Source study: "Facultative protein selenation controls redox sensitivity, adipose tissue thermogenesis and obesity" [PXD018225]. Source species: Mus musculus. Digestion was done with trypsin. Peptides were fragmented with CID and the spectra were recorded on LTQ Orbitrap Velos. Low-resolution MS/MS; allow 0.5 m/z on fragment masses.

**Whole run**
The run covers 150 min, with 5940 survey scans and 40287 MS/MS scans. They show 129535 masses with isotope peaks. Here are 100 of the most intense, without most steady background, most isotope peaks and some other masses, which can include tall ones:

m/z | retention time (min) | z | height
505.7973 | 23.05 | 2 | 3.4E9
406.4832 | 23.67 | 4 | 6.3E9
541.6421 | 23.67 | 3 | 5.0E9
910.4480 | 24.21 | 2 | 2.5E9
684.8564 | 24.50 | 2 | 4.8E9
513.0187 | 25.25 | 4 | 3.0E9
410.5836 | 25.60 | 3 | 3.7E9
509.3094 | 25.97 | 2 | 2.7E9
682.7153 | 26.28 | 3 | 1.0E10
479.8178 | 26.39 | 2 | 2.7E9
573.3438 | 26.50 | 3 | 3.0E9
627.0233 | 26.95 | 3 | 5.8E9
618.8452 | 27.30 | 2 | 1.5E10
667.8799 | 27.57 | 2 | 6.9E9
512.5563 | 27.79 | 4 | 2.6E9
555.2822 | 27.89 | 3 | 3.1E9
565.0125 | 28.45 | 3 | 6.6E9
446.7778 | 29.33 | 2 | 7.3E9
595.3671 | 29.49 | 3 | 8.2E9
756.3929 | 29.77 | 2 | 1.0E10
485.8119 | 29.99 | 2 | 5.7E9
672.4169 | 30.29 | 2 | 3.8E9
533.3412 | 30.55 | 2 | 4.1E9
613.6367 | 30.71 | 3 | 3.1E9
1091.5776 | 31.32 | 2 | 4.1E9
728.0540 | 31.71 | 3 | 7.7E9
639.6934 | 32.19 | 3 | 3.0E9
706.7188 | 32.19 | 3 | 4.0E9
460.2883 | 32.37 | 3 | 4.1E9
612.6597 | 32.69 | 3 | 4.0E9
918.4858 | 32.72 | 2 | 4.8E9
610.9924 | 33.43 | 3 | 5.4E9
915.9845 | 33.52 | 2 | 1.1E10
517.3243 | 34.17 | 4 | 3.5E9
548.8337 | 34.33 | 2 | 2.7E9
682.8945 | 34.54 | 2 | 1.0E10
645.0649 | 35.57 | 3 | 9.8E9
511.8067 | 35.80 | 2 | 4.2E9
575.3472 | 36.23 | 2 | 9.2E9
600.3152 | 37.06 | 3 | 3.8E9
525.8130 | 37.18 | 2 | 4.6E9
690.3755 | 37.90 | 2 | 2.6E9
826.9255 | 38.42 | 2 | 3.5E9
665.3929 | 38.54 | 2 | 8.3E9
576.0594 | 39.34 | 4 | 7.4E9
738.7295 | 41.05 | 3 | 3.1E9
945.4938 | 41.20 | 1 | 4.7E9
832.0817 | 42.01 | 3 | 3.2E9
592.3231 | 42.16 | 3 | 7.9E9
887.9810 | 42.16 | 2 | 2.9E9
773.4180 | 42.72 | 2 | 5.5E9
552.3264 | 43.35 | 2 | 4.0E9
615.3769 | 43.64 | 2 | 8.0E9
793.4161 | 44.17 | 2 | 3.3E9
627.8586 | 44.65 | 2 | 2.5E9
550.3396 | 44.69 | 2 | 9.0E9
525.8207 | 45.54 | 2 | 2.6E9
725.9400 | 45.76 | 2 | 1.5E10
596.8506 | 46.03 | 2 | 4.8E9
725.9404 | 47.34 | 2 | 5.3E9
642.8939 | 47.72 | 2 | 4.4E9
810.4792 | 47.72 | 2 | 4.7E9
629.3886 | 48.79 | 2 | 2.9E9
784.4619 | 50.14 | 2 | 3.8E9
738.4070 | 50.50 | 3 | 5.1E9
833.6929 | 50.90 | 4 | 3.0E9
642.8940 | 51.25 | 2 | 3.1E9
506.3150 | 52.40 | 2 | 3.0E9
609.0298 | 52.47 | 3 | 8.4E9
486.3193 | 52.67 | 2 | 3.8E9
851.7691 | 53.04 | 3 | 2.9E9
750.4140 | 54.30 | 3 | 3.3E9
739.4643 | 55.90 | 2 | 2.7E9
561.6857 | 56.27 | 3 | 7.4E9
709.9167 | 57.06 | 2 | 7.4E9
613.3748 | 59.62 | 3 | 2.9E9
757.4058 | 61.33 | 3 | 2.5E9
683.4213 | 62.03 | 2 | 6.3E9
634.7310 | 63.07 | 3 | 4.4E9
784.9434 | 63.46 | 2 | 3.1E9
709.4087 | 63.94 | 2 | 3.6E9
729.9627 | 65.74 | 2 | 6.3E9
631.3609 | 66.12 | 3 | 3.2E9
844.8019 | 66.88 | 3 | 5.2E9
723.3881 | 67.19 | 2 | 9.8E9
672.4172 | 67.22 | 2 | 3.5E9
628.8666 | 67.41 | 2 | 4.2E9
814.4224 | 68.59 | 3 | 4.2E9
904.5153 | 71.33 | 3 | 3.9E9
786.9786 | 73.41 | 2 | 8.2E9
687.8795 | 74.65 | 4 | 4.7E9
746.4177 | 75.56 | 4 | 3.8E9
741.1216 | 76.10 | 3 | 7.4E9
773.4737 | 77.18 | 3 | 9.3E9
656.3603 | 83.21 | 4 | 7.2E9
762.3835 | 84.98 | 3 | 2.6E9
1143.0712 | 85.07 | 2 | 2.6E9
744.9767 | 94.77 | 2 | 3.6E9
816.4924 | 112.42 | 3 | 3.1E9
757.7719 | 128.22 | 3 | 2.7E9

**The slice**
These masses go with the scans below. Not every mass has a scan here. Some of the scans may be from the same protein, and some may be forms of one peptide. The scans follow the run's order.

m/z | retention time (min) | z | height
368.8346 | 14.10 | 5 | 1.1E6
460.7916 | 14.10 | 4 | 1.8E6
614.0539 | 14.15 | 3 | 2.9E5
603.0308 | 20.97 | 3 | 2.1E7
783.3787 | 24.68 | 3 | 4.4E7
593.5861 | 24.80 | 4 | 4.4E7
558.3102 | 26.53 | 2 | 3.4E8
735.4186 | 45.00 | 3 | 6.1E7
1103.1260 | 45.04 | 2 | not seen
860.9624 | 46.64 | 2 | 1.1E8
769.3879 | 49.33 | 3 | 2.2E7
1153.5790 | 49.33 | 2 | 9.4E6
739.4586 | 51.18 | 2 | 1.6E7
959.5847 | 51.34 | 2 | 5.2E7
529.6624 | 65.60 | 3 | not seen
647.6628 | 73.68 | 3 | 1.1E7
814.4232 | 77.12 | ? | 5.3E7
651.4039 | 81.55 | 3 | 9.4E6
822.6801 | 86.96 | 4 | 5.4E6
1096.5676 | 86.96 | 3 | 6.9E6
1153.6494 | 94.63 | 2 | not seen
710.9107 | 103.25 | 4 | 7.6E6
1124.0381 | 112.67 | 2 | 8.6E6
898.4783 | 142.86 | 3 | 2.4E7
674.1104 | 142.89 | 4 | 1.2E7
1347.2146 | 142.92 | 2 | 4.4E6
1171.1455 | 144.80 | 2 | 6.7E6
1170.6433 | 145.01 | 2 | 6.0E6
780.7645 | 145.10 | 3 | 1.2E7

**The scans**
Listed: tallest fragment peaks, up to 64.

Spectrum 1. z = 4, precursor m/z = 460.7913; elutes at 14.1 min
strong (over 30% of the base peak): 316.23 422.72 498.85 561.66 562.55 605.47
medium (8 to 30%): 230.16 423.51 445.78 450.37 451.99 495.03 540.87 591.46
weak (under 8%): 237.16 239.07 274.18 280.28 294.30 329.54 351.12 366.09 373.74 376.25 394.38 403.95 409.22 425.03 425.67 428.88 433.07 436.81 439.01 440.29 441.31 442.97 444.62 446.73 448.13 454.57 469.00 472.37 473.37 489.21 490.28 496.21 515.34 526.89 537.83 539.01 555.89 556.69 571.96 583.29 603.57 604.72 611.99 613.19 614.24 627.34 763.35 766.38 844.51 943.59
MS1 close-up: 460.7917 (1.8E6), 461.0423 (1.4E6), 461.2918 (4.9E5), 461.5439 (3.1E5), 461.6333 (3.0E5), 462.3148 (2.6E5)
Ion assignments:
- 376.25: y1
- 316.23: y3++
- 498.85: y6++
- 627.34: y9++
- 844.51: b4
- 422.72: b4++
- 943.59: b5
- 472.37: b5++
- 540.87: b6++
- 605.47: b7++
Candidates, best first:
1. (tmt)-K(tmt)AADVHEVRK(tmt) 99%
Source protein: Pyruvate kinase PKM (Pkm, P52480)

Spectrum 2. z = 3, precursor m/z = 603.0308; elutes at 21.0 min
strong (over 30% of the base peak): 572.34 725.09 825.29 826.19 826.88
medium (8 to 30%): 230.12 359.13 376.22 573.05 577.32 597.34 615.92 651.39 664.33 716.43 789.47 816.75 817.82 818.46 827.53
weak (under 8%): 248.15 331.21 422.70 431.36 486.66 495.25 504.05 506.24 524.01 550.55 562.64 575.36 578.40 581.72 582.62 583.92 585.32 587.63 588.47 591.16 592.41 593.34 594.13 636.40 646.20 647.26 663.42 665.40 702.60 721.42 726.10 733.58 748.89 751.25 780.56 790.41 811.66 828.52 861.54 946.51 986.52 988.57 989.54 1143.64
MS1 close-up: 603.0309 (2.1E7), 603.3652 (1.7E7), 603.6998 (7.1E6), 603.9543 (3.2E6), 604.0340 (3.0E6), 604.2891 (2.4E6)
Ion assignments:
- 376.22: y1
- 733.58: y2
- 861.54: y3
- 431.36: y3++
- 989.54: y4
- 1143.64: y6
- 572.34: y6++
- 615.92: y7++
- 651.39: y8++
- 725.09: y9++
- 359.13: b1
- 506.24: b2
- 577.32: b3
- 664.33: b4
- 818.46: b6
- 946.51: b7
- 331.21: a1
- 597.34: parent-H2O+++
- 578.40: b3 isotope
- 665.40: b4 isotope
Candidates, best first:
1. (tmt)-EFASPGQQK(tmt)K(tmt) 99%
Source protein: Voltage-gated monoatomic cation channel TMEM109 (Tmem109, Q3UBX0)

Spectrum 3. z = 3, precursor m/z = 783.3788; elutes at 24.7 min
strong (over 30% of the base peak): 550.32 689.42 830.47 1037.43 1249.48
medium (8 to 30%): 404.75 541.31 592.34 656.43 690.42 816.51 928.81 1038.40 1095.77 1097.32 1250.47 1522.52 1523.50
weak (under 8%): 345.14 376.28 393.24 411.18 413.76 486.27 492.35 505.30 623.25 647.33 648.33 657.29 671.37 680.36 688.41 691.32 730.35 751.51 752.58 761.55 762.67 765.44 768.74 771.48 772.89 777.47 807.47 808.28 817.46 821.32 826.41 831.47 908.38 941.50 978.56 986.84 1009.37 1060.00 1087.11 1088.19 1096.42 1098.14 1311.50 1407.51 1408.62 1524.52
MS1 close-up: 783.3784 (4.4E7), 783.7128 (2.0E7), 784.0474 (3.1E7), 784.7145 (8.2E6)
Ion assignments:
- 376.28: y1
- 505.30: y2
- 592.34: y3
- 689.42: y4
- 826.41: y5
- 413.76: y5++
- 941.50: y6
- 550.32: y8++
- 1311.50: y10
- 656.43: y10++
- 928.81: y14++
- 393.24: b1
- 492.35: b2
- 680.36: b4
- 908.38: b5
- 1037.43: b6
- 1249.48: b8
- 1407.51: b10
- 1522.52: b11
- 830.47: b12++
- 986.84: b15++
- 671.37: y4-H2O
- 541.31: y8-H2O++
- 821.32: b12-H2O++
- 690.42: y4 isotope
- 1038.40: b6 isotope
- 1250.47: b8 isotope
- 1408.62: b10 isotope
- 1523.50: b11 isotope
Candidates, best first:
1. (tmt)-YVSTC(nem)EPDGTDHPSEK(tmt) 99%
Source protein: cGMP-inhibited 3',5'-cyclic phosphodiesterase 3B (Pde3b, Q61409)

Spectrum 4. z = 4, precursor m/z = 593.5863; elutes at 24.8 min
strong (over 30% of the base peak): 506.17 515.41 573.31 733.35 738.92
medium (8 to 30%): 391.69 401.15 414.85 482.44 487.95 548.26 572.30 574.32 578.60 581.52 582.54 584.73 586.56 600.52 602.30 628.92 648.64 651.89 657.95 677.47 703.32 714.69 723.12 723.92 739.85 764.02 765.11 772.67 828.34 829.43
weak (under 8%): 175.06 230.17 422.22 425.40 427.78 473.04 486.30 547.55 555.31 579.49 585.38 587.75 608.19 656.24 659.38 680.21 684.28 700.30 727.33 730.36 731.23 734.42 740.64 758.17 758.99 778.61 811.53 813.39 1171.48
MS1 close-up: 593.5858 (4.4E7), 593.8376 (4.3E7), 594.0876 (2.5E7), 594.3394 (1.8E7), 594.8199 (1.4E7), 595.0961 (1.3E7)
Ion assignments:
- 175.06: y1
- 401.15: y3
- 602.30: y5
- 731.23: y6
- 828.34: y7
- 414.85: y7++
- 1171.48: y10
- 586.56: y10++
- 573.31: b3
- 422.22: b5++
- 723.12: b8++
- 482.44: b8+++
- 772.67: b9++
- 515.41: b9+++
- 628.92: b12+++
- 657.95: b13+++
- 733.35: b15+++
- 555.31: b3-H2O
- 659.38: a4
- 574.32: b3 isotope
- 829.43: y7 isotope
Candidates, best first:
1. (tmt)-LTENRK(tmt)PFVPENSPER 99%
Source protein: Surfeit locus protein 1 (Surf1, P09925)

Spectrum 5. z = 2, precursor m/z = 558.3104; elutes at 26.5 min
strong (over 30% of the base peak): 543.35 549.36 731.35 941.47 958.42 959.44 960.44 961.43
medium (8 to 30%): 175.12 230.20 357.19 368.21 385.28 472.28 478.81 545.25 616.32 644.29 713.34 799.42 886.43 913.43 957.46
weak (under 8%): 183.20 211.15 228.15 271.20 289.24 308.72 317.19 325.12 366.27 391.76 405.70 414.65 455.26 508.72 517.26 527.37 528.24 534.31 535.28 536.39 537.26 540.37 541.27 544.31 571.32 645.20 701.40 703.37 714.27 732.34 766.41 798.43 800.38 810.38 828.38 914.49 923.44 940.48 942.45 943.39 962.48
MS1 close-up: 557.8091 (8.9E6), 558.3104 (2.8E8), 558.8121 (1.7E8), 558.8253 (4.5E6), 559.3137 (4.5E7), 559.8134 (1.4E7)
Ion assignments:
- 175.12: y1
- 385.28: y3
- 472.28: y4
- 571.32: y5
- 799.42: y6
- 317.19: b1
- 545.25: b2
- 644.29: b3
- 731.35: b4
- 828.38: b5
- 941.47: b6
- 271.20: y2-NH3
- 368.21: y3-NH3
- 455.26: y4-NH3
- 527.37: b2-H2O
- 713.34: b4-H2O
- 810.38: b5-H2O
- 923.44: b6-H2O
- 289.24: a1
- 517.26: a2
- 616.32: a3
- 703.37: a4
- 549.36: parent-H2O++
- 645.20: b3 isotope
- 714.27: b4-H2O isotope
- 732.34: b4 isotope
- 942.45: b6 isotope
Candidates, best first:
1. (tmt)-SC(nem)VSPLR 99%
Source protein: cGMP-inhibited 3',5'-cyclic phosphodiesterase 3B (Pde3b, Q61409)

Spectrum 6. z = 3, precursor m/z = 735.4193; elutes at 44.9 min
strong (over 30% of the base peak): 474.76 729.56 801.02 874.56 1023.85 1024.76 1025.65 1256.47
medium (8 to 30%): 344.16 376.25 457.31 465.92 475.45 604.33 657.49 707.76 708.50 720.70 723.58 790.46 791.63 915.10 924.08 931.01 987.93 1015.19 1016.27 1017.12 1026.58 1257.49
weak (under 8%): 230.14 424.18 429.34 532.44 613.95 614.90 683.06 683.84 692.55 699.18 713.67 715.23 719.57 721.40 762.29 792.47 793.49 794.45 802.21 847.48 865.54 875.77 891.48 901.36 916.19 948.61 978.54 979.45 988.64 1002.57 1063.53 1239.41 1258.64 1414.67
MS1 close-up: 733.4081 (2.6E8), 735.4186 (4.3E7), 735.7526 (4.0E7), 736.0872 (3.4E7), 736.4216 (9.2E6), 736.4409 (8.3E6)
Ion assignments:
- 376.25: y1
- 847.48: y3
- 424.18: y3++
- 948.61: y4
- 474.76: y4++
- 1063.53: y5
- 532.44: y5++
- 613.95: y6++
- 657.49: y7++
- 1414.67: y8
- 707.76: y8++
- 801.02: y9++
- 874.56: y10++
- 931.01: y11++
- 344.16: b1
- 457.31: b2
- 604.33: b3
- 790.46: b4
- 891.48: b5
- 978.54: b6
- 1256.47: b8
- 915.10: b11++
- 865.54: y10-H2O++
- 429.34: a2
- 729.56: parent-H2O+++
- 1257.49: b8 isotope
Candidates, best first:
1. (tmt)-NLFWTSYDTNK(tmt)K(tmt) 99%
Source protein: Prolow-density lipoprotein receptor-related protein 1 (Lrp1, Q91ZX7)

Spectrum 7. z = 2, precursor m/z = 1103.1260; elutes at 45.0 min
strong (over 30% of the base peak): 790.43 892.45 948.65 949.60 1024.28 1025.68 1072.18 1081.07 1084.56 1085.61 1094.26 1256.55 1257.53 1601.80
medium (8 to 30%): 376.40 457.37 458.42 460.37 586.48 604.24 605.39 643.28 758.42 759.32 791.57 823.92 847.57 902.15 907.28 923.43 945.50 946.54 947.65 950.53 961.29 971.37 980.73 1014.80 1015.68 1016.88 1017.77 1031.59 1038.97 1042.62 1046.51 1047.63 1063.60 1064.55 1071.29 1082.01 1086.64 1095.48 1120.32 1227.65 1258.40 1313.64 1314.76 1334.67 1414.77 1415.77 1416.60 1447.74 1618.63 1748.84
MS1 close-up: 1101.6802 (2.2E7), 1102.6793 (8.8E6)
Ion assignments:
- 376.40: y1
- 847.57: y3
- 948.65: y4
- 1063.60: y5
- 1313.64: y7
- 1414.77: y8
- 457.37: b2
- 604.24: b3
- 790.43: b4
- 1256.55: b8
- 1046.51: y5-NH3
- 586.48: b3-H2O
- 949.60: y4 isotope
- 1047.63: y5-NH3 isotope
- 1314.76: y7 isotope
Candidates, best first:
1. (tmt)-NLFWTSYDTNK(tmt)K(tmt) as its M+1 isotope 95%
Source protein: Prolow-density lipoprotein receptor-related protein 1 (Lrp1, Q91ZX7)

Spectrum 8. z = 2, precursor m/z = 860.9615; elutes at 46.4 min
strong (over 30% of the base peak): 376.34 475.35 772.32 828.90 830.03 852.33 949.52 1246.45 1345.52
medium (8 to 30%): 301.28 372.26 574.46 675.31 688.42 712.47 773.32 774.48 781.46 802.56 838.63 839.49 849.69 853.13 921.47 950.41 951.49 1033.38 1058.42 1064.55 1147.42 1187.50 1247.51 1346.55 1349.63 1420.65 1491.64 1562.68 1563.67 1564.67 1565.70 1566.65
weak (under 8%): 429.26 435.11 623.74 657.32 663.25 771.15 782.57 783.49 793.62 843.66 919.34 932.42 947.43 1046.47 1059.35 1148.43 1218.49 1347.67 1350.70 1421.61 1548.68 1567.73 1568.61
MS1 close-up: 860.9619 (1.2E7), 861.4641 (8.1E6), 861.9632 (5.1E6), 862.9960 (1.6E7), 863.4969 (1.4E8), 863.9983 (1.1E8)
Ion assignments:
- 376.34: y1
- 574.46: y3
- 688.42: y4
- 802.56: y5
- 949.52: y6
- 1064.55: y7
- 1349.63: y9
- 675.31: y9++
- 1420.65: y10
- 301.28: b1
- 372.26: b2
- 429.26: b3
- 657.32: b4
- 772.32: b5
- 919.34: b6
- 1033.38: b7
- 1147.42: b8
- 1246.45: b9
- 1345.52: b10
- 932.42: y6-NH3
- 1046.47: y7-H2O
- 1218.49: a9
- 475.35: y2 or y6++
- 852.33: parent-H2O++
- 773.32: b5 isotope
- 950.41: y6 isotope
- 1148.43: b8 isotope
- 1247.51: b9 isotope
- 1346.55: b10 isotope
- 1350.70: y9 isotope
- 1421.61: y10 isotope
Candidates, best first:
1. (tmt)-AAGC(nem)DFNNVVK(tmt) 99%
Source protein: 2-iminobutanoate/2-iminopropanoate deaminase (Rida, P52760)

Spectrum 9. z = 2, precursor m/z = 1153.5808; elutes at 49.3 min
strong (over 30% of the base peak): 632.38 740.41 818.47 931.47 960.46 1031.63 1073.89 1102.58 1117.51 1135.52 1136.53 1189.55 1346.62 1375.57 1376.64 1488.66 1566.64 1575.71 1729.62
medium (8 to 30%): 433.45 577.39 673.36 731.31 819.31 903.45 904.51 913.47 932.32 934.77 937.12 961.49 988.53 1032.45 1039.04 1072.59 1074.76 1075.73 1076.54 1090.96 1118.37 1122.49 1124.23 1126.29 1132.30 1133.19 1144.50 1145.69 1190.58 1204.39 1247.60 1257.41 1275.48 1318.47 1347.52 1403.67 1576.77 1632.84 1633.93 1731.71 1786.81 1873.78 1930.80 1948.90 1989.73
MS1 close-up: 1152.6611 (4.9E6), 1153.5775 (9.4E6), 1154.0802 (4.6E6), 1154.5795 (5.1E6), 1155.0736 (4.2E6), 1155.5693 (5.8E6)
Ion assignments:
- 433.45: y2
- 577.39: y4
- 740.41: y5
- 903.45: y6
- 960.46: y7
- 1031.63: y8
- 1102.58: y9
- 1189.55: y10
- 1318.47: y11
- 1375.57: y12
- 1488.66: y13
- 1575.71: y14
- 1989.73: y17
- 632.38: b3
- 731.31: b4
- 818.47: b5
- 931.47: b6
- 988.53: b7
- 1117.51: b8
- 1204.39: b9
- 1275.48: b10
- 1346.62: b11
- 1403.67: b12
- 1566.64: b13
- 1729.62: b14
- 1786.81: b15
- 1873.78: b16
- 1930.80: b17
- 913.47: b6-H2O
- 1247.60: a10
- 1144.50: parent-H2O++
- 819.31: b5 isotope
- 904.51: y6 isotope
- 932.32: b6 isotope
- 961.49: y7 isotope
- 1032.45: y8 isotope
- 1118.37: b8 isotope
- 1190.58: y10 isotope
- 1347.52: b11 isotope
- 1376.64: y12 isotope
- 1576.77: y14 isotope
Candidates, best first:
1. (tmt)-SSC(nem)VSLGESAAGYYGSGK(tmt) 99%
Source protein: cGMP-inhibited 3',5'-cyclic phosphodiesterase 3B (Pde3b, Q61409)

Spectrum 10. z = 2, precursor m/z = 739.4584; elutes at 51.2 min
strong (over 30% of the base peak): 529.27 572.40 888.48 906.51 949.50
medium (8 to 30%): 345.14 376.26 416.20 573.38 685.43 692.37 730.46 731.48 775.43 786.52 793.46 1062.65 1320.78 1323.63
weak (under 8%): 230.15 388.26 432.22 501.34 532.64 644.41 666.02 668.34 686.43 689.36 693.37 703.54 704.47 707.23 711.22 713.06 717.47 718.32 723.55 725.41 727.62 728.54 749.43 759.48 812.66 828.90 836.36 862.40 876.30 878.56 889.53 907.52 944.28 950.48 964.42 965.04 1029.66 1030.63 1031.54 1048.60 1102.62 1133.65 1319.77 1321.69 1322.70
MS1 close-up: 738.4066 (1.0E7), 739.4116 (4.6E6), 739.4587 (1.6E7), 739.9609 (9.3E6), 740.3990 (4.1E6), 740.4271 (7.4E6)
Ion assignments:
- 376.26: y1
- 572.40: y3
- 685.43: y4
- 786.52: y5
- 949.50: y6
- 1062.65: y7
- 1133.65: y8
- 345.14: b1
- 416.20: b2
- 529.27: b3
- 692.37: b4
- 793.46: b5
- 906.51: b6
- 1102.62: b8
- 668.34: y4-NH3
- 775.43: b5-H2O
- 888.48: b6-H2O
- 388.26: a2
- 501.34: a3
- 878.56: a6
- 730.46: parent-H2O++
- 573.38: y3 isotope
- 686.43: y4 isotope
- 693.37: b4 isotope
- 889.53: b6-H2O isotope
- 907.52: b6 isotope
- 950.48: y6 isotope
Candidates, best first:
1. (tmt)-DAIYTIPVK(tmt) 99%
Source protein: Ras GTPase-activating protein 2 (Rasa2, P58069)

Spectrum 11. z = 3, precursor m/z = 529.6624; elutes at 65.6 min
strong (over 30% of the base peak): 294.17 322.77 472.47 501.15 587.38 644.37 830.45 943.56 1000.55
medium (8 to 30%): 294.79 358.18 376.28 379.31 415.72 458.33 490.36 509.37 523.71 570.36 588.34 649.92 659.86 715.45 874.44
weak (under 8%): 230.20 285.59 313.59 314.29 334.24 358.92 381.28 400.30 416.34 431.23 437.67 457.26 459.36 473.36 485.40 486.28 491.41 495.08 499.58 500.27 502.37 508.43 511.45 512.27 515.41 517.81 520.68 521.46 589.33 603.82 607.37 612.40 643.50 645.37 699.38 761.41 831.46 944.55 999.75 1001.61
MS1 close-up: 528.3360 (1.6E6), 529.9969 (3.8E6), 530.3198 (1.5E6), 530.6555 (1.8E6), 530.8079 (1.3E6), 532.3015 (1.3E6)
Ion assignments:
- 376.28: y1
- 490.36: y2
- 587.38: y3
- 294.17: y3++
- 644.37: y4
- 322.77: y4++
- 379.31: y5++
- 509.37: y7++
- 457.26: b2
- 570.36: b3
- 830.45: b5
- 415.72: b5++
- 943.56: b6
- 472.47: b6++
- 1000.55: b7
- 501.15: b7++
- 358.18: y1-H2O
- 523.71: parent-H2O+++
- 491.41: y2 isotope
- 588.34: y3 isotope
- 645.37: y4 isotope
- 831.46: b5 isotope
- 944.55: b6 isotope
- 1001.61: b7 isotope
Candidates, best first:
1. (tmt)-NLLPYLGPNK(tmt) 99%
Source protein: Ras GTPase-activating protein 2 (Rasa2, P58069)

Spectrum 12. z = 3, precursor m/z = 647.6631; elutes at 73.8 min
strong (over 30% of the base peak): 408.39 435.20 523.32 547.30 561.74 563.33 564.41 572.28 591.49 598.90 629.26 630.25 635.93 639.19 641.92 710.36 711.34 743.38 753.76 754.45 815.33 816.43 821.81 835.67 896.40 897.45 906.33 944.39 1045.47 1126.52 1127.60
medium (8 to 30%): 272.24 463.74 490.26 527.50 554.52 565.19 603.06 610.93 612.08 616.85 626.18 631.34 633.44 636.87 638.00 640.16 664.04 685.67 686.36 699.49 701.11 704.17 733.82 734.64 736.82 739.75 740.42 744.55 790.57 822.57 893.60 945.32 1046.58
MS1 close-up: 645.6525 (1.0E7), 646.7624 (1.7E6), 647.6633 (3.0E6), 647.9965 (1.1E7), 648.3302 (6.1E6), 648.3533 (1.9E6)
Ion assignments:
- 272.24: y2
- 435.20: y3
- 572.28: y4
- 629.26: y5
- 815.33: y6
- 408.39: y6++
- 944.39: y7
- 1045.47: y8
- 523.32: y8++
- 563.33: b3
- 710.36: b4
- 896.40: b5
- 1126.52: b7
- 753.76: b10++
- 835.67: b11++
- 463.74: y7-H2O++
- 490.26: b6-H2O++
- 641.92: parent-H2O+++
- 816.43: y6 isotope
- 945.32: y7 isotope
- 1046.58: y8 isotope
- 1127.60: b7 isotope
Candidates, best first:
1. (tmt)-GYLFWTEWGHYPR 99%
Source protein: Prolow-density lipoprotein receptor-related protein 1 (Lrp1, Q91ZX7)

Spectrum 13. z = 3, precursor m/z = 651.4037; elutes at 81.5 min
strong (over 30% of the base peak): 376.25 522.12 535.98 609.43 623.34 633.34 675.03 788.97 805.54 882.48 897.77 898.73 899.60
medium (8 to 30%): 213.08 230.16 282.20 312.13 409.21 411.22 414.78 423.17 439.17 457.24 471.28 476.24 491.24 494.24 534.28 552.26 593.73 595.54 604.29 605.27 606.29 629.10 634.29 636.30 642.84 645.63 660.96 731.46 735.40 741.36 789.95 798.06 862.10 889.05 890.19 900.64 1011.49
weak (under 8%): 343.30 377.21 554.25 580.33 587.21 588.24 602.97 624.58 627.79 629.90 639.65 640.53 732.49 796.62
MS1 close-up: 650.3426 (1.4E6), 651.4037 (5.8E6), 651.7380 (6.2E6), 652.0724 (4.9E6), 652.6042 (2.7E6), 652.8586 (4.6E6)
Ion assignments:
- 376.25: y1
- 491.24: y2
- 604.29: y3
- 735.40: y4
- 882.48: y5
- 1011.49: y6
- 741.36: y8++
- 805.54: y9++
- 343.30: b1
- 471.28: b2
- 414.78: b3++
- 535.98: b5++
- 609.43: b6++
- 675.03: b7++
- 731.46: b8++
- 788.97: b9++
- 796.62: y9-H2O++
- 645.63: parent-H2O+++
- 377.21: y1 isotope
Candidates, best first:
1. (tmt)-IQK(tmt)LEFMLDK(tmt) 99%
Source protein: PDZ domain-containing protein 8 (Pdzd8, B9EJ80)

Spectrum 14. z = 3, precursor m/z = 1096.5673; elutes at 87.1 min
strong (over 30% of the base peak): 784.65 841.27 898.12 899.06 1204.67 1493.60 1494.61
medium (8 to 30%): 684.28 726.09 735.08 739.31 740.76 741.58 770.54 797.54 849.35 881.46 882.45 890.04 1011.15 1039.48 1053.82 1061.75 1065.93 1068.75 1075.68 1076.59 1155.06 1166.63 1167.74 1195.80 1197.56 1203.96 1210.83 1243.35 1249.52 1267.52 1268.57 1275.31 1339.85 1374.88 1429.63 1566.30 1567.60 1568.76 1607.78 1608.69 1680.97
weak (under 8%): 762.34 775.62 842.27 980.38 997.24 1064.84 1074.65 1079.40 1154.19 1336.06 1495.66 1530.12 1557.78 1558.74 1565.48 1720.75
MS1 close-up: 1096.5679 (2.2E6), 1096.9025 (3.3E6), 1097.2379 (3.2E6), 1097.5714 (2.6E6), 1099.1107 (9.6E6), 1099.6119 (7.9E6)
Ion assignments:
- 739.31: y5
- 980.38: y7
- 1166.63: y9
- 1267.52: y10
- 1493.60: y12
- 1607.78: y13
- 1720.75: y14
- 1203.96: y18++
- 881.46: b6
- 684.28: b8++
- 735.08: b9++
- 1567.60: b10
- 784.65: b10++
- 1680.97: b11
- 898.12: b12++
- 1011.15: b14++
- 1061.75: b15++
- 1155.06: b17++
- 1275.31: b19++
- 1557.78: b23++
- 1249.52: y10-H2O
- 841.27: b11++ or y19+++
- 882.45: b6 isotope
- 1167.74: y9 isotope
- 1268.57: y10 isotope
- 1568.76: b10 isotope
- 1608.69: y13 isotope
Candidates, best first:
1. (tmt)-GAFNFDK(tmt)ETVINPETGEQIQSWYR 90%
Source protein: Dipeptidyl peptidase 3 (Dpp3, Q99KK7)

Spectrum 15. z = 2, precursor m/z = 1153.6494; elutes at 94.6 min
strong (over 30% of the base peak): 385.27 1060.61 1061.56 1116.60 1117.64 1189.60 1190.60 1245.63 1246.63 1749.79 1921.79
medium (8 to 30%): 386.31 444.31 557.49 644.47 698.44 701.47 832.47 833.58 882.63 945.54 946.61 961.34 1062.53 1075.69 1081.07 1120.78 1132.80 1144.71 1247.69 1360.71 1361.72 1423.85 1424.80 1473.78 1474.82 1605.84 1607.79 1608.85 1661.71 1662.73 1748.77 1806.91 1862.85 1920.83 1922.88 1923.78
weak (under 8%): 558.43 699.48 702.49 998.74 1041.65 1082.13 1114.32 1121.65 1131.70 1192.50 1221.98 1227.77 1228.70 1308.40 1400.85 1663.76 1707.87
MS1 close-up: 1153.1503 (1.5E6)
Ion assignments:
- 385.27: y3
- 698.44: y6
- 882.63: y8
- 1116.60: y10
- 1245.63: y11
- 1360.71: y12
- 1473.78: y13
- 1661.71: y15
- 1748.77: y16
- 444.31: b2
- 557.49: b3
- 644.47: b4
- 701.47: b5
- 832.47: b6
- 945.54: b7
- 1060.61: b8
- 1189.60: b9
- 1423.85: b11
- 1607.79: b13
- 1227.77: y11-H2O
- 1228.70: y11-NH3
- 386.31: y3 isotope
- 558.43: b3 isotope
- 833.58: b6 isotope
- 1061.56: b8 isotope
Candidates, best first:
1. (tmt)-TLISGMIDEPHAIVVDPLR as its M+1 isotope 99%
Source protein: Prolow-density lipoprotein receptor-related protein 1 (Lrp1, Q91ZX7)

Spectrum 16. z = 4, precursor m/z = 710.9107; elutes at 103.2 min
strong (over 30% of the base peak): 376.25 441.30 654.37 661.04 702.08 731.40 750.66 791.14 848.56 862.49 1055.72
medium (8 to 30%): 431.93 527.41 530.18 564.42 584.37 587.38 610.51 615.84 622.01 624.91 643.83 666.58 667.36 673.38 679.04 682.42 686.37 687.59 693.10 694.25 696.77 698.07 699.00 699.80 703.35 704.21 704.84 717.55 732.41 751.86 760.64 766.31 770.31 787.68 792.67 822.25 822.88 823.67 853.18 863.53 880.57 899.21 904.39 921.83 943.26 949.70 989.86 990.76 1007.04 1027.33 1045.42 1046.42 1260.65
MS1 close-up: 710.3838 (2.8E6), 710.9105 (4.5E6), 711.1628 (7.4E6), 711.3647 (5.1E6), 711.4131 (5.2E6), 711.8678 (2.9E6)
Ion assignments:
- 862.49: y7
- 431.93: y7++
- 610.51: y8++
- 661.04: y9++
- 717.55: y10++
- 791.14: y11++
- 848.56: y12++
- 899.21: y13++
- 949.70: y14++
- 1007.04: y15++
- 1055.72: y16++
- 527.41: b3
- 584.37: b4
- 731.40: b5
- 1260.65: b10
- 622.01: b10-H2O++
- 704.21: y16+++ or b11++
- 732.41: b5 isotope
- 863.53: y7 isotope
Candidates, best first:
1. (tmt)-SPIGFPDTTDFLTK(tmt)PNIILHR 99%
Source protein: cGMP-inhibited 3',5'-cyclic phosphodiesterase 3B (Pde3b, Q61409)

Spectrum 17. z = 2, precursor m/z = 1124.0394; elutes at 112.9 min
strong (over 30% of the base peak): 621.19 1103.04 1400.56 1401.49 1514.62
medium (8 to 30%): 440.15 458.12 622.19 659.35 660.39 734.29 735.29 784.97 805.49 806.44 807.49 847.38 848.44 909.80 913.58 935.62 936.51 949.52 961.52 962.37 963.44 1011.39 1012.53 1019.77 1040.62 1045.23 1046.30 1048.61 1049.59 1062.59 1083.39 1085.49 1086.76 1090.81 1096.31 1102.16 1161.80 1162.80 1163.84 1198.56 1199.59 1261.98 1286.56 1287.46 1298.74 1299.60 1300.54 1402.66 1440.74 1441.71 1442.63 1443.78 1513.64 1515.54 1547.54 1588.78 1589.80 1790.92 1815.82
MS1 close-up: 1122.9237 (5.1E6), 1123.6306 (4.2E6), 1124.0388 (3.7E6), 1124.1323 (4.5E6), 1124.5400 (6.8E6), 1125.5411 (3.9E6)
Ion assignments:
- 961.52: y8
- 1400.56: y12
- 1513.64: y13
- 458.12: b4
- 621.19: b5
- 734.29: b6
- 847.38: b7
- 1286.56: b11
- 440.15: b4-H2O
- 1588.78: a15
- 622.19: b5 isotope
- 735.29: b6 isotope
Candidates, best first:
1. (ac)-ADTQYILPNDIGVSSLDC(nem)R 90%
Source protein: Dipeptidyl peptidase 3 (Dpp3, Q99KK7)

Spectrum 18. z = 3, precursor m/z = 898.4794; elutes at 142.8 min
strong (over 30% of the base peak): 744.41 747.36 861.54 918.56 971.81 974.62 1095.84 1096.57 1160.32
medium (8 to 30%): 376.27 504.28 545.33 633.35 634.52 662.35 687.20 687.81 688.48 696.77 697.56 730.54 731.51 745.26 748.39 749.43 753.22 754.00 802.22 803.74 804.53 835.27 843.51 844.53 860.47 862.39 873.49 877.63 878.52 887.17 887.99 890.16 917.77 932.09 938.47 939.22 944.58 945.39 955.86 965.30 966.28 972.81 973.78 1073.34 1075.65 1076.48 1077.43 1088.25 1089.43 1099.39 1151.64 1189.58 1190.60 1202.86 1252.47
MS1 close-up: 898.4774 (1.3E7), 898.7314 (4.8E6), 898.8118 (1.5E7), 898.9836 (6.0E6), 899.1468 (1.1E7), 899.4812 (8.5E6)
Ion assignments:
- 376.27: y1
- 504.28: y2
- 633.35: y3
- 747.36: y4
- 860.47: y5
- 1189.58: y8
- 944.58: b7
- 696.77: b11++
- 1095.84: b18++
- 748.39: y4 isotope
Candidates, best first:
1. (tmt)-AAQSLDEMSQTITDLLNEQK(tmt) 90%
Source protein: RB1-inducible coiled-coil protein 1 (Rb1cc1, Q9ESK9)

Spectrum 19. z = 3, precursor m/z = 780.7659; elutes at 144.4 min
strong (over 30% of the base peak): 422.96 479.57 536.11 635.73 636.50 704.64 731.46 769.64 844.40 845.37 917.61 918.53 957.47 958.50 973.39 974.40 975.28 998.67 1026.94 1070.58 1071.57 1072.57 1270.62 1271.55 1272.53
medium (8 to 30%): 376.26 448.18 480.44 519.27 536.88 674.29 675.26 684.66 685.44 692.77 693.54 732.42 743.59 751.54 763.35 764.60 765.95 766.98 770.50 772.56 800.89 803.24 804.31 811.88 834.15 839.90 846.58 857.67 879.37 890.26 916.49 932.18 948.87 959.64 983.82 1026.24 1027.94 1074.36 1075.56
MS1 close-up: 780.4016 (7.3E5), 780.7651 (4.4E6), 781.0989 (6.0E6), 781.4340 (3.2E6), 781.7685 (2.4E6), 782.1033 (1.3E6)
Ion assignments:
- 674.29: y5
- 803.24: y6
- 916.49: y7
- 973.39: y8
- 1074.36: y9
- 1270.62: y11
- 635.73: y11++
- 692.77: y12++
- 731.46: b5
- 844.40: b6
- 957.47: b7
- 1070.58: b8
- 684.66: b11++
- 769.64: b13++
- 834.15: b14++
- 1026.24: b17++
- 732.42: b5 isotope
Candidates, best first:
1. (tmt)-ATSELILLPVTGLEC(nem)VGDR 99%
Source protein: tRNA (34-2'-O)-methyltransferase regulator WDR6 (Wdr6, Q99ME2)

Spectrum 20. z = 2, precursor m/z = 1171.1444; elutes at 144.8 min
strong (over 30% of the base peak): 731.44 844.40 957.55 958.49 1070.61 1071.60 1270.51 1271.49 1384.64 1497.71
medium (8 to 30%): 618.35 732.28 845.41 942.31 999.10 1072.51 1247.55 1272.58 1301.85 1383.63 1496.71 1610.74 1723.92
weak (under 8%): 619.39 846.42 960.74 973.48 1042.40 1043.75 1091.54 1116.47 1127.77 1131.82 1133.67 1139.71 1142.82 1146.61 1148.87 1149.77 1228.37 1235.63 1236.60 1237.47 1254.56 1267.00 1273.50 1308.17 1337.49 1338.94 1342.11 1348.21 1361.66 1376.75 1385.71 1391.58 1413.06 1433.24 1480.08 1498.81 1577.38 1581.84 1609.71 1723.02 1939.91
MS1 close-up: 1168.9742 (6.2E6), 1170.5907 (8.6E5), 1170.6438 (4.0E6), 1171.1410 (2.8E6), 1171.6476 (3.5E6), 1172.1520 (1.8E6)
Ion assignments:
- 973.48: y8
- 1270.51: y11
- 1383.63: y12
- 1496.71: y13
- 1609.71: y14
- 1723.02: y15
- 618.35: b4
- 731.44: b5
- 844.40: b6
- 957.55: b7
- 1070.61: b8
- 1139.71: a9
- 619.39: b4 isotope
- 732.28: b5 isotope
- 845.41: b6 isotope
- 958.49: b7 isotope
Candidates, best first:
1. (tmt)-ATSELILLPVTGLEC(nem)VGDR as its M+1 isotope 90%
Source protein: tRNA (34-2'-O)-methyltransferase regulator WDR6 (Wdr6, Q99ME2)

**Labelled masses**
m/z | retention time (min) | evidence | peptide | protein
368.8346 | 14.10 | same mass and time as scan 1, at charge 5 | (tmt)-K(tmt)AADVHEVRK(tmt) | Pkm
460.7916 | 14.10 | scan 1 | (tmt)-K(tmt)AADVHEVRK(tmt) | Pkm
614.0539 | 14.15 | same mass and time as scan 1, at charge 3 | (tmt)-K(tmt)AADVHEVRK(tmt) | Pkm
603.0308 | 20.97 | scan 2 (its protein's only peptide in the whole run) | (tmt)-EFASPGQQK(tmt)K(tmt) | Tmem109 (rests on one peptide)
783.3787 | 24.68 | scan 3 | (tmt)-YVSTC(nem)EPDGTDHPSEK(tmt) | Pde3b
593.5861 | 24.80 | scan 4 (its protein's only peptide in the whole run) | (tmt)-LTENRK(tmt)PFVPENSPER | Surf1 (rests on one peptide)
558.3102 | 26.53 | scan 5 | (tmt)-SC(nem)VSPLR | Pde3b
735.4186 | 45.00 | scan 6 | (tmt)-NLFWTSYDTNK(tmt)K(tmt) | Lrp1
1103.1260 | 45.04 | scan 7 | (tmt)-NLFWTSYDTNK(tmt)K(tmt) as its M+1 isotope | Lrp1
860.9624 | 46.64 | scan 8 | (tmt)-AAGC(nem)DFNNVVK(tmt) | Rida
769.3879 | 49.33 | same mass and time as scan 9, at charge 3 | (tmt)-SSC(nem)VSLGESAAGYYGSGK(tmt) | Pde3b
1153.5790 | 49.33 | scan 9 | (tmt)-SSC(nem)VSLGESAAGYYGSGK(tmt) | Pde3b
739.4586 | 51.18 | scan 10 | (tmt)-DAIYTIPVK(tmt) | Rasa2
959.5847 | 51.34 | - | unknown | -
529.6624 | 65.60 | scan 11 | (tmt)-NLLPYLGPNK(tmt) | Rasa2
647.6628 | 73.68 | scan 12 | (tmt)-GYLFWTEWGHYPR | Lrp1
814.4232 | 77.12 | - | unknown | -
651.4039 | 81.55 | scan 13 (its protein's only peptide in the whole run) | (tmt)-IQK(tmt)LEFMLDK(tmt) | Pdzd8 (rests on one peptide)
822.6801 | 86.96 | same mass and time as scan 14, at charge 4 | (tmt)-GAFNFDK(tmt)ETVINPETGEQIQSWYR | Dpp3
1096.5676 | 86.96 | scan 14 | (tmt)-GAFNFDK(tmt)ETVINPETGEQIQSWYR | Dpp3
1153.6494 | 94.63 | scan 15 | (tmt)-TLISGMIDEPHAIVVDPLR as its M+1 isotope | Lrp1
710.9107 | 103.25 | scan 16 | (tmt)-SPIGFPDTTDFLTK(tmt)PNIILHR | Pde3b
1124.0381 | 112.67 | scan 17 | (ac)-ADTQYILPNDIGVSSLDC(nem)R | Dpp3
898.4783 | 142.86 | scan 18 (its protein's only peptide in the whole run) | (tmt)-AAQSLDEMSQTITDLLNEQK(tmt) | Rb1cc1 (rests on one peptide)
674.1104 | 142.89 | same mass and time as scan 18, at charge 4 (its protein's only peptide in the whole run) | (tmt)-AAQSLDEMSQTITDLLNEQK(tmt) | Rb1cc1 (rests on one peptide)
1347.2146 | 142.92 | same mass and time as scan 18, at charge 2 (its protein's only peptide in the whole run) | (tmt)-AAQSLDEMSQTITDLLNEQK(tmt) | Rb1cc1 (rests on one peptide)
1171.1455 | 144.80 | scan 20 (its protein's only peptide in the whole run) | (tmt)-ATSELILLPVTGLEC(nem)VGDR as its M+1 isotope | Wdr6 (rests on one peptide)
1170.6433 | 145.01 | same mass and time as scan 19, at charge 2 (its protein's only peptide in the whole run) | (tmt)-ATSELILLPVTGLEC(nem)VGDR | Wdr6 (rests on one peptide)
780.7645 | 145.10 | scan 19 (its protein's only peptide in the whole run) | (tmt)-ATSELILLPVTGLEC(nem)VGDR | Wdr6 (rests on one peptide)

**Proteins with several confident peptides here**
- Scans 3, 5, 9 and 16: 4 peptides of cGMP-inhibited 3',5'-cyclic phosphodiesterase 3B (Pde3b, Q61409). These scans cover residues 37-43, 273-290, 512-532 and 565-580 of its 1100 residues.
- Scans 6, 7, 12 and 15: 3 peptides of Prolow-density lipoprotein receptor-related protein 1 (Lrp1, Q91ZX7). These scans cover residues 1672-1683, 2021-2033 and 3995-4013 of its 4545 residues.
- Scans 10 and 11: 2 peptides of Ras GTPase-activating protein 2 (Rasa2, P58069). These scans cover residues 48-57 and 646-654 of its 847 residues.
- Scans 14 and 17: 2 peptides of Dipeptidyl peptidase 3 (Dpp3, Q99KK7). These scans cover residues 2-20 and 467-490 of its 738 residues.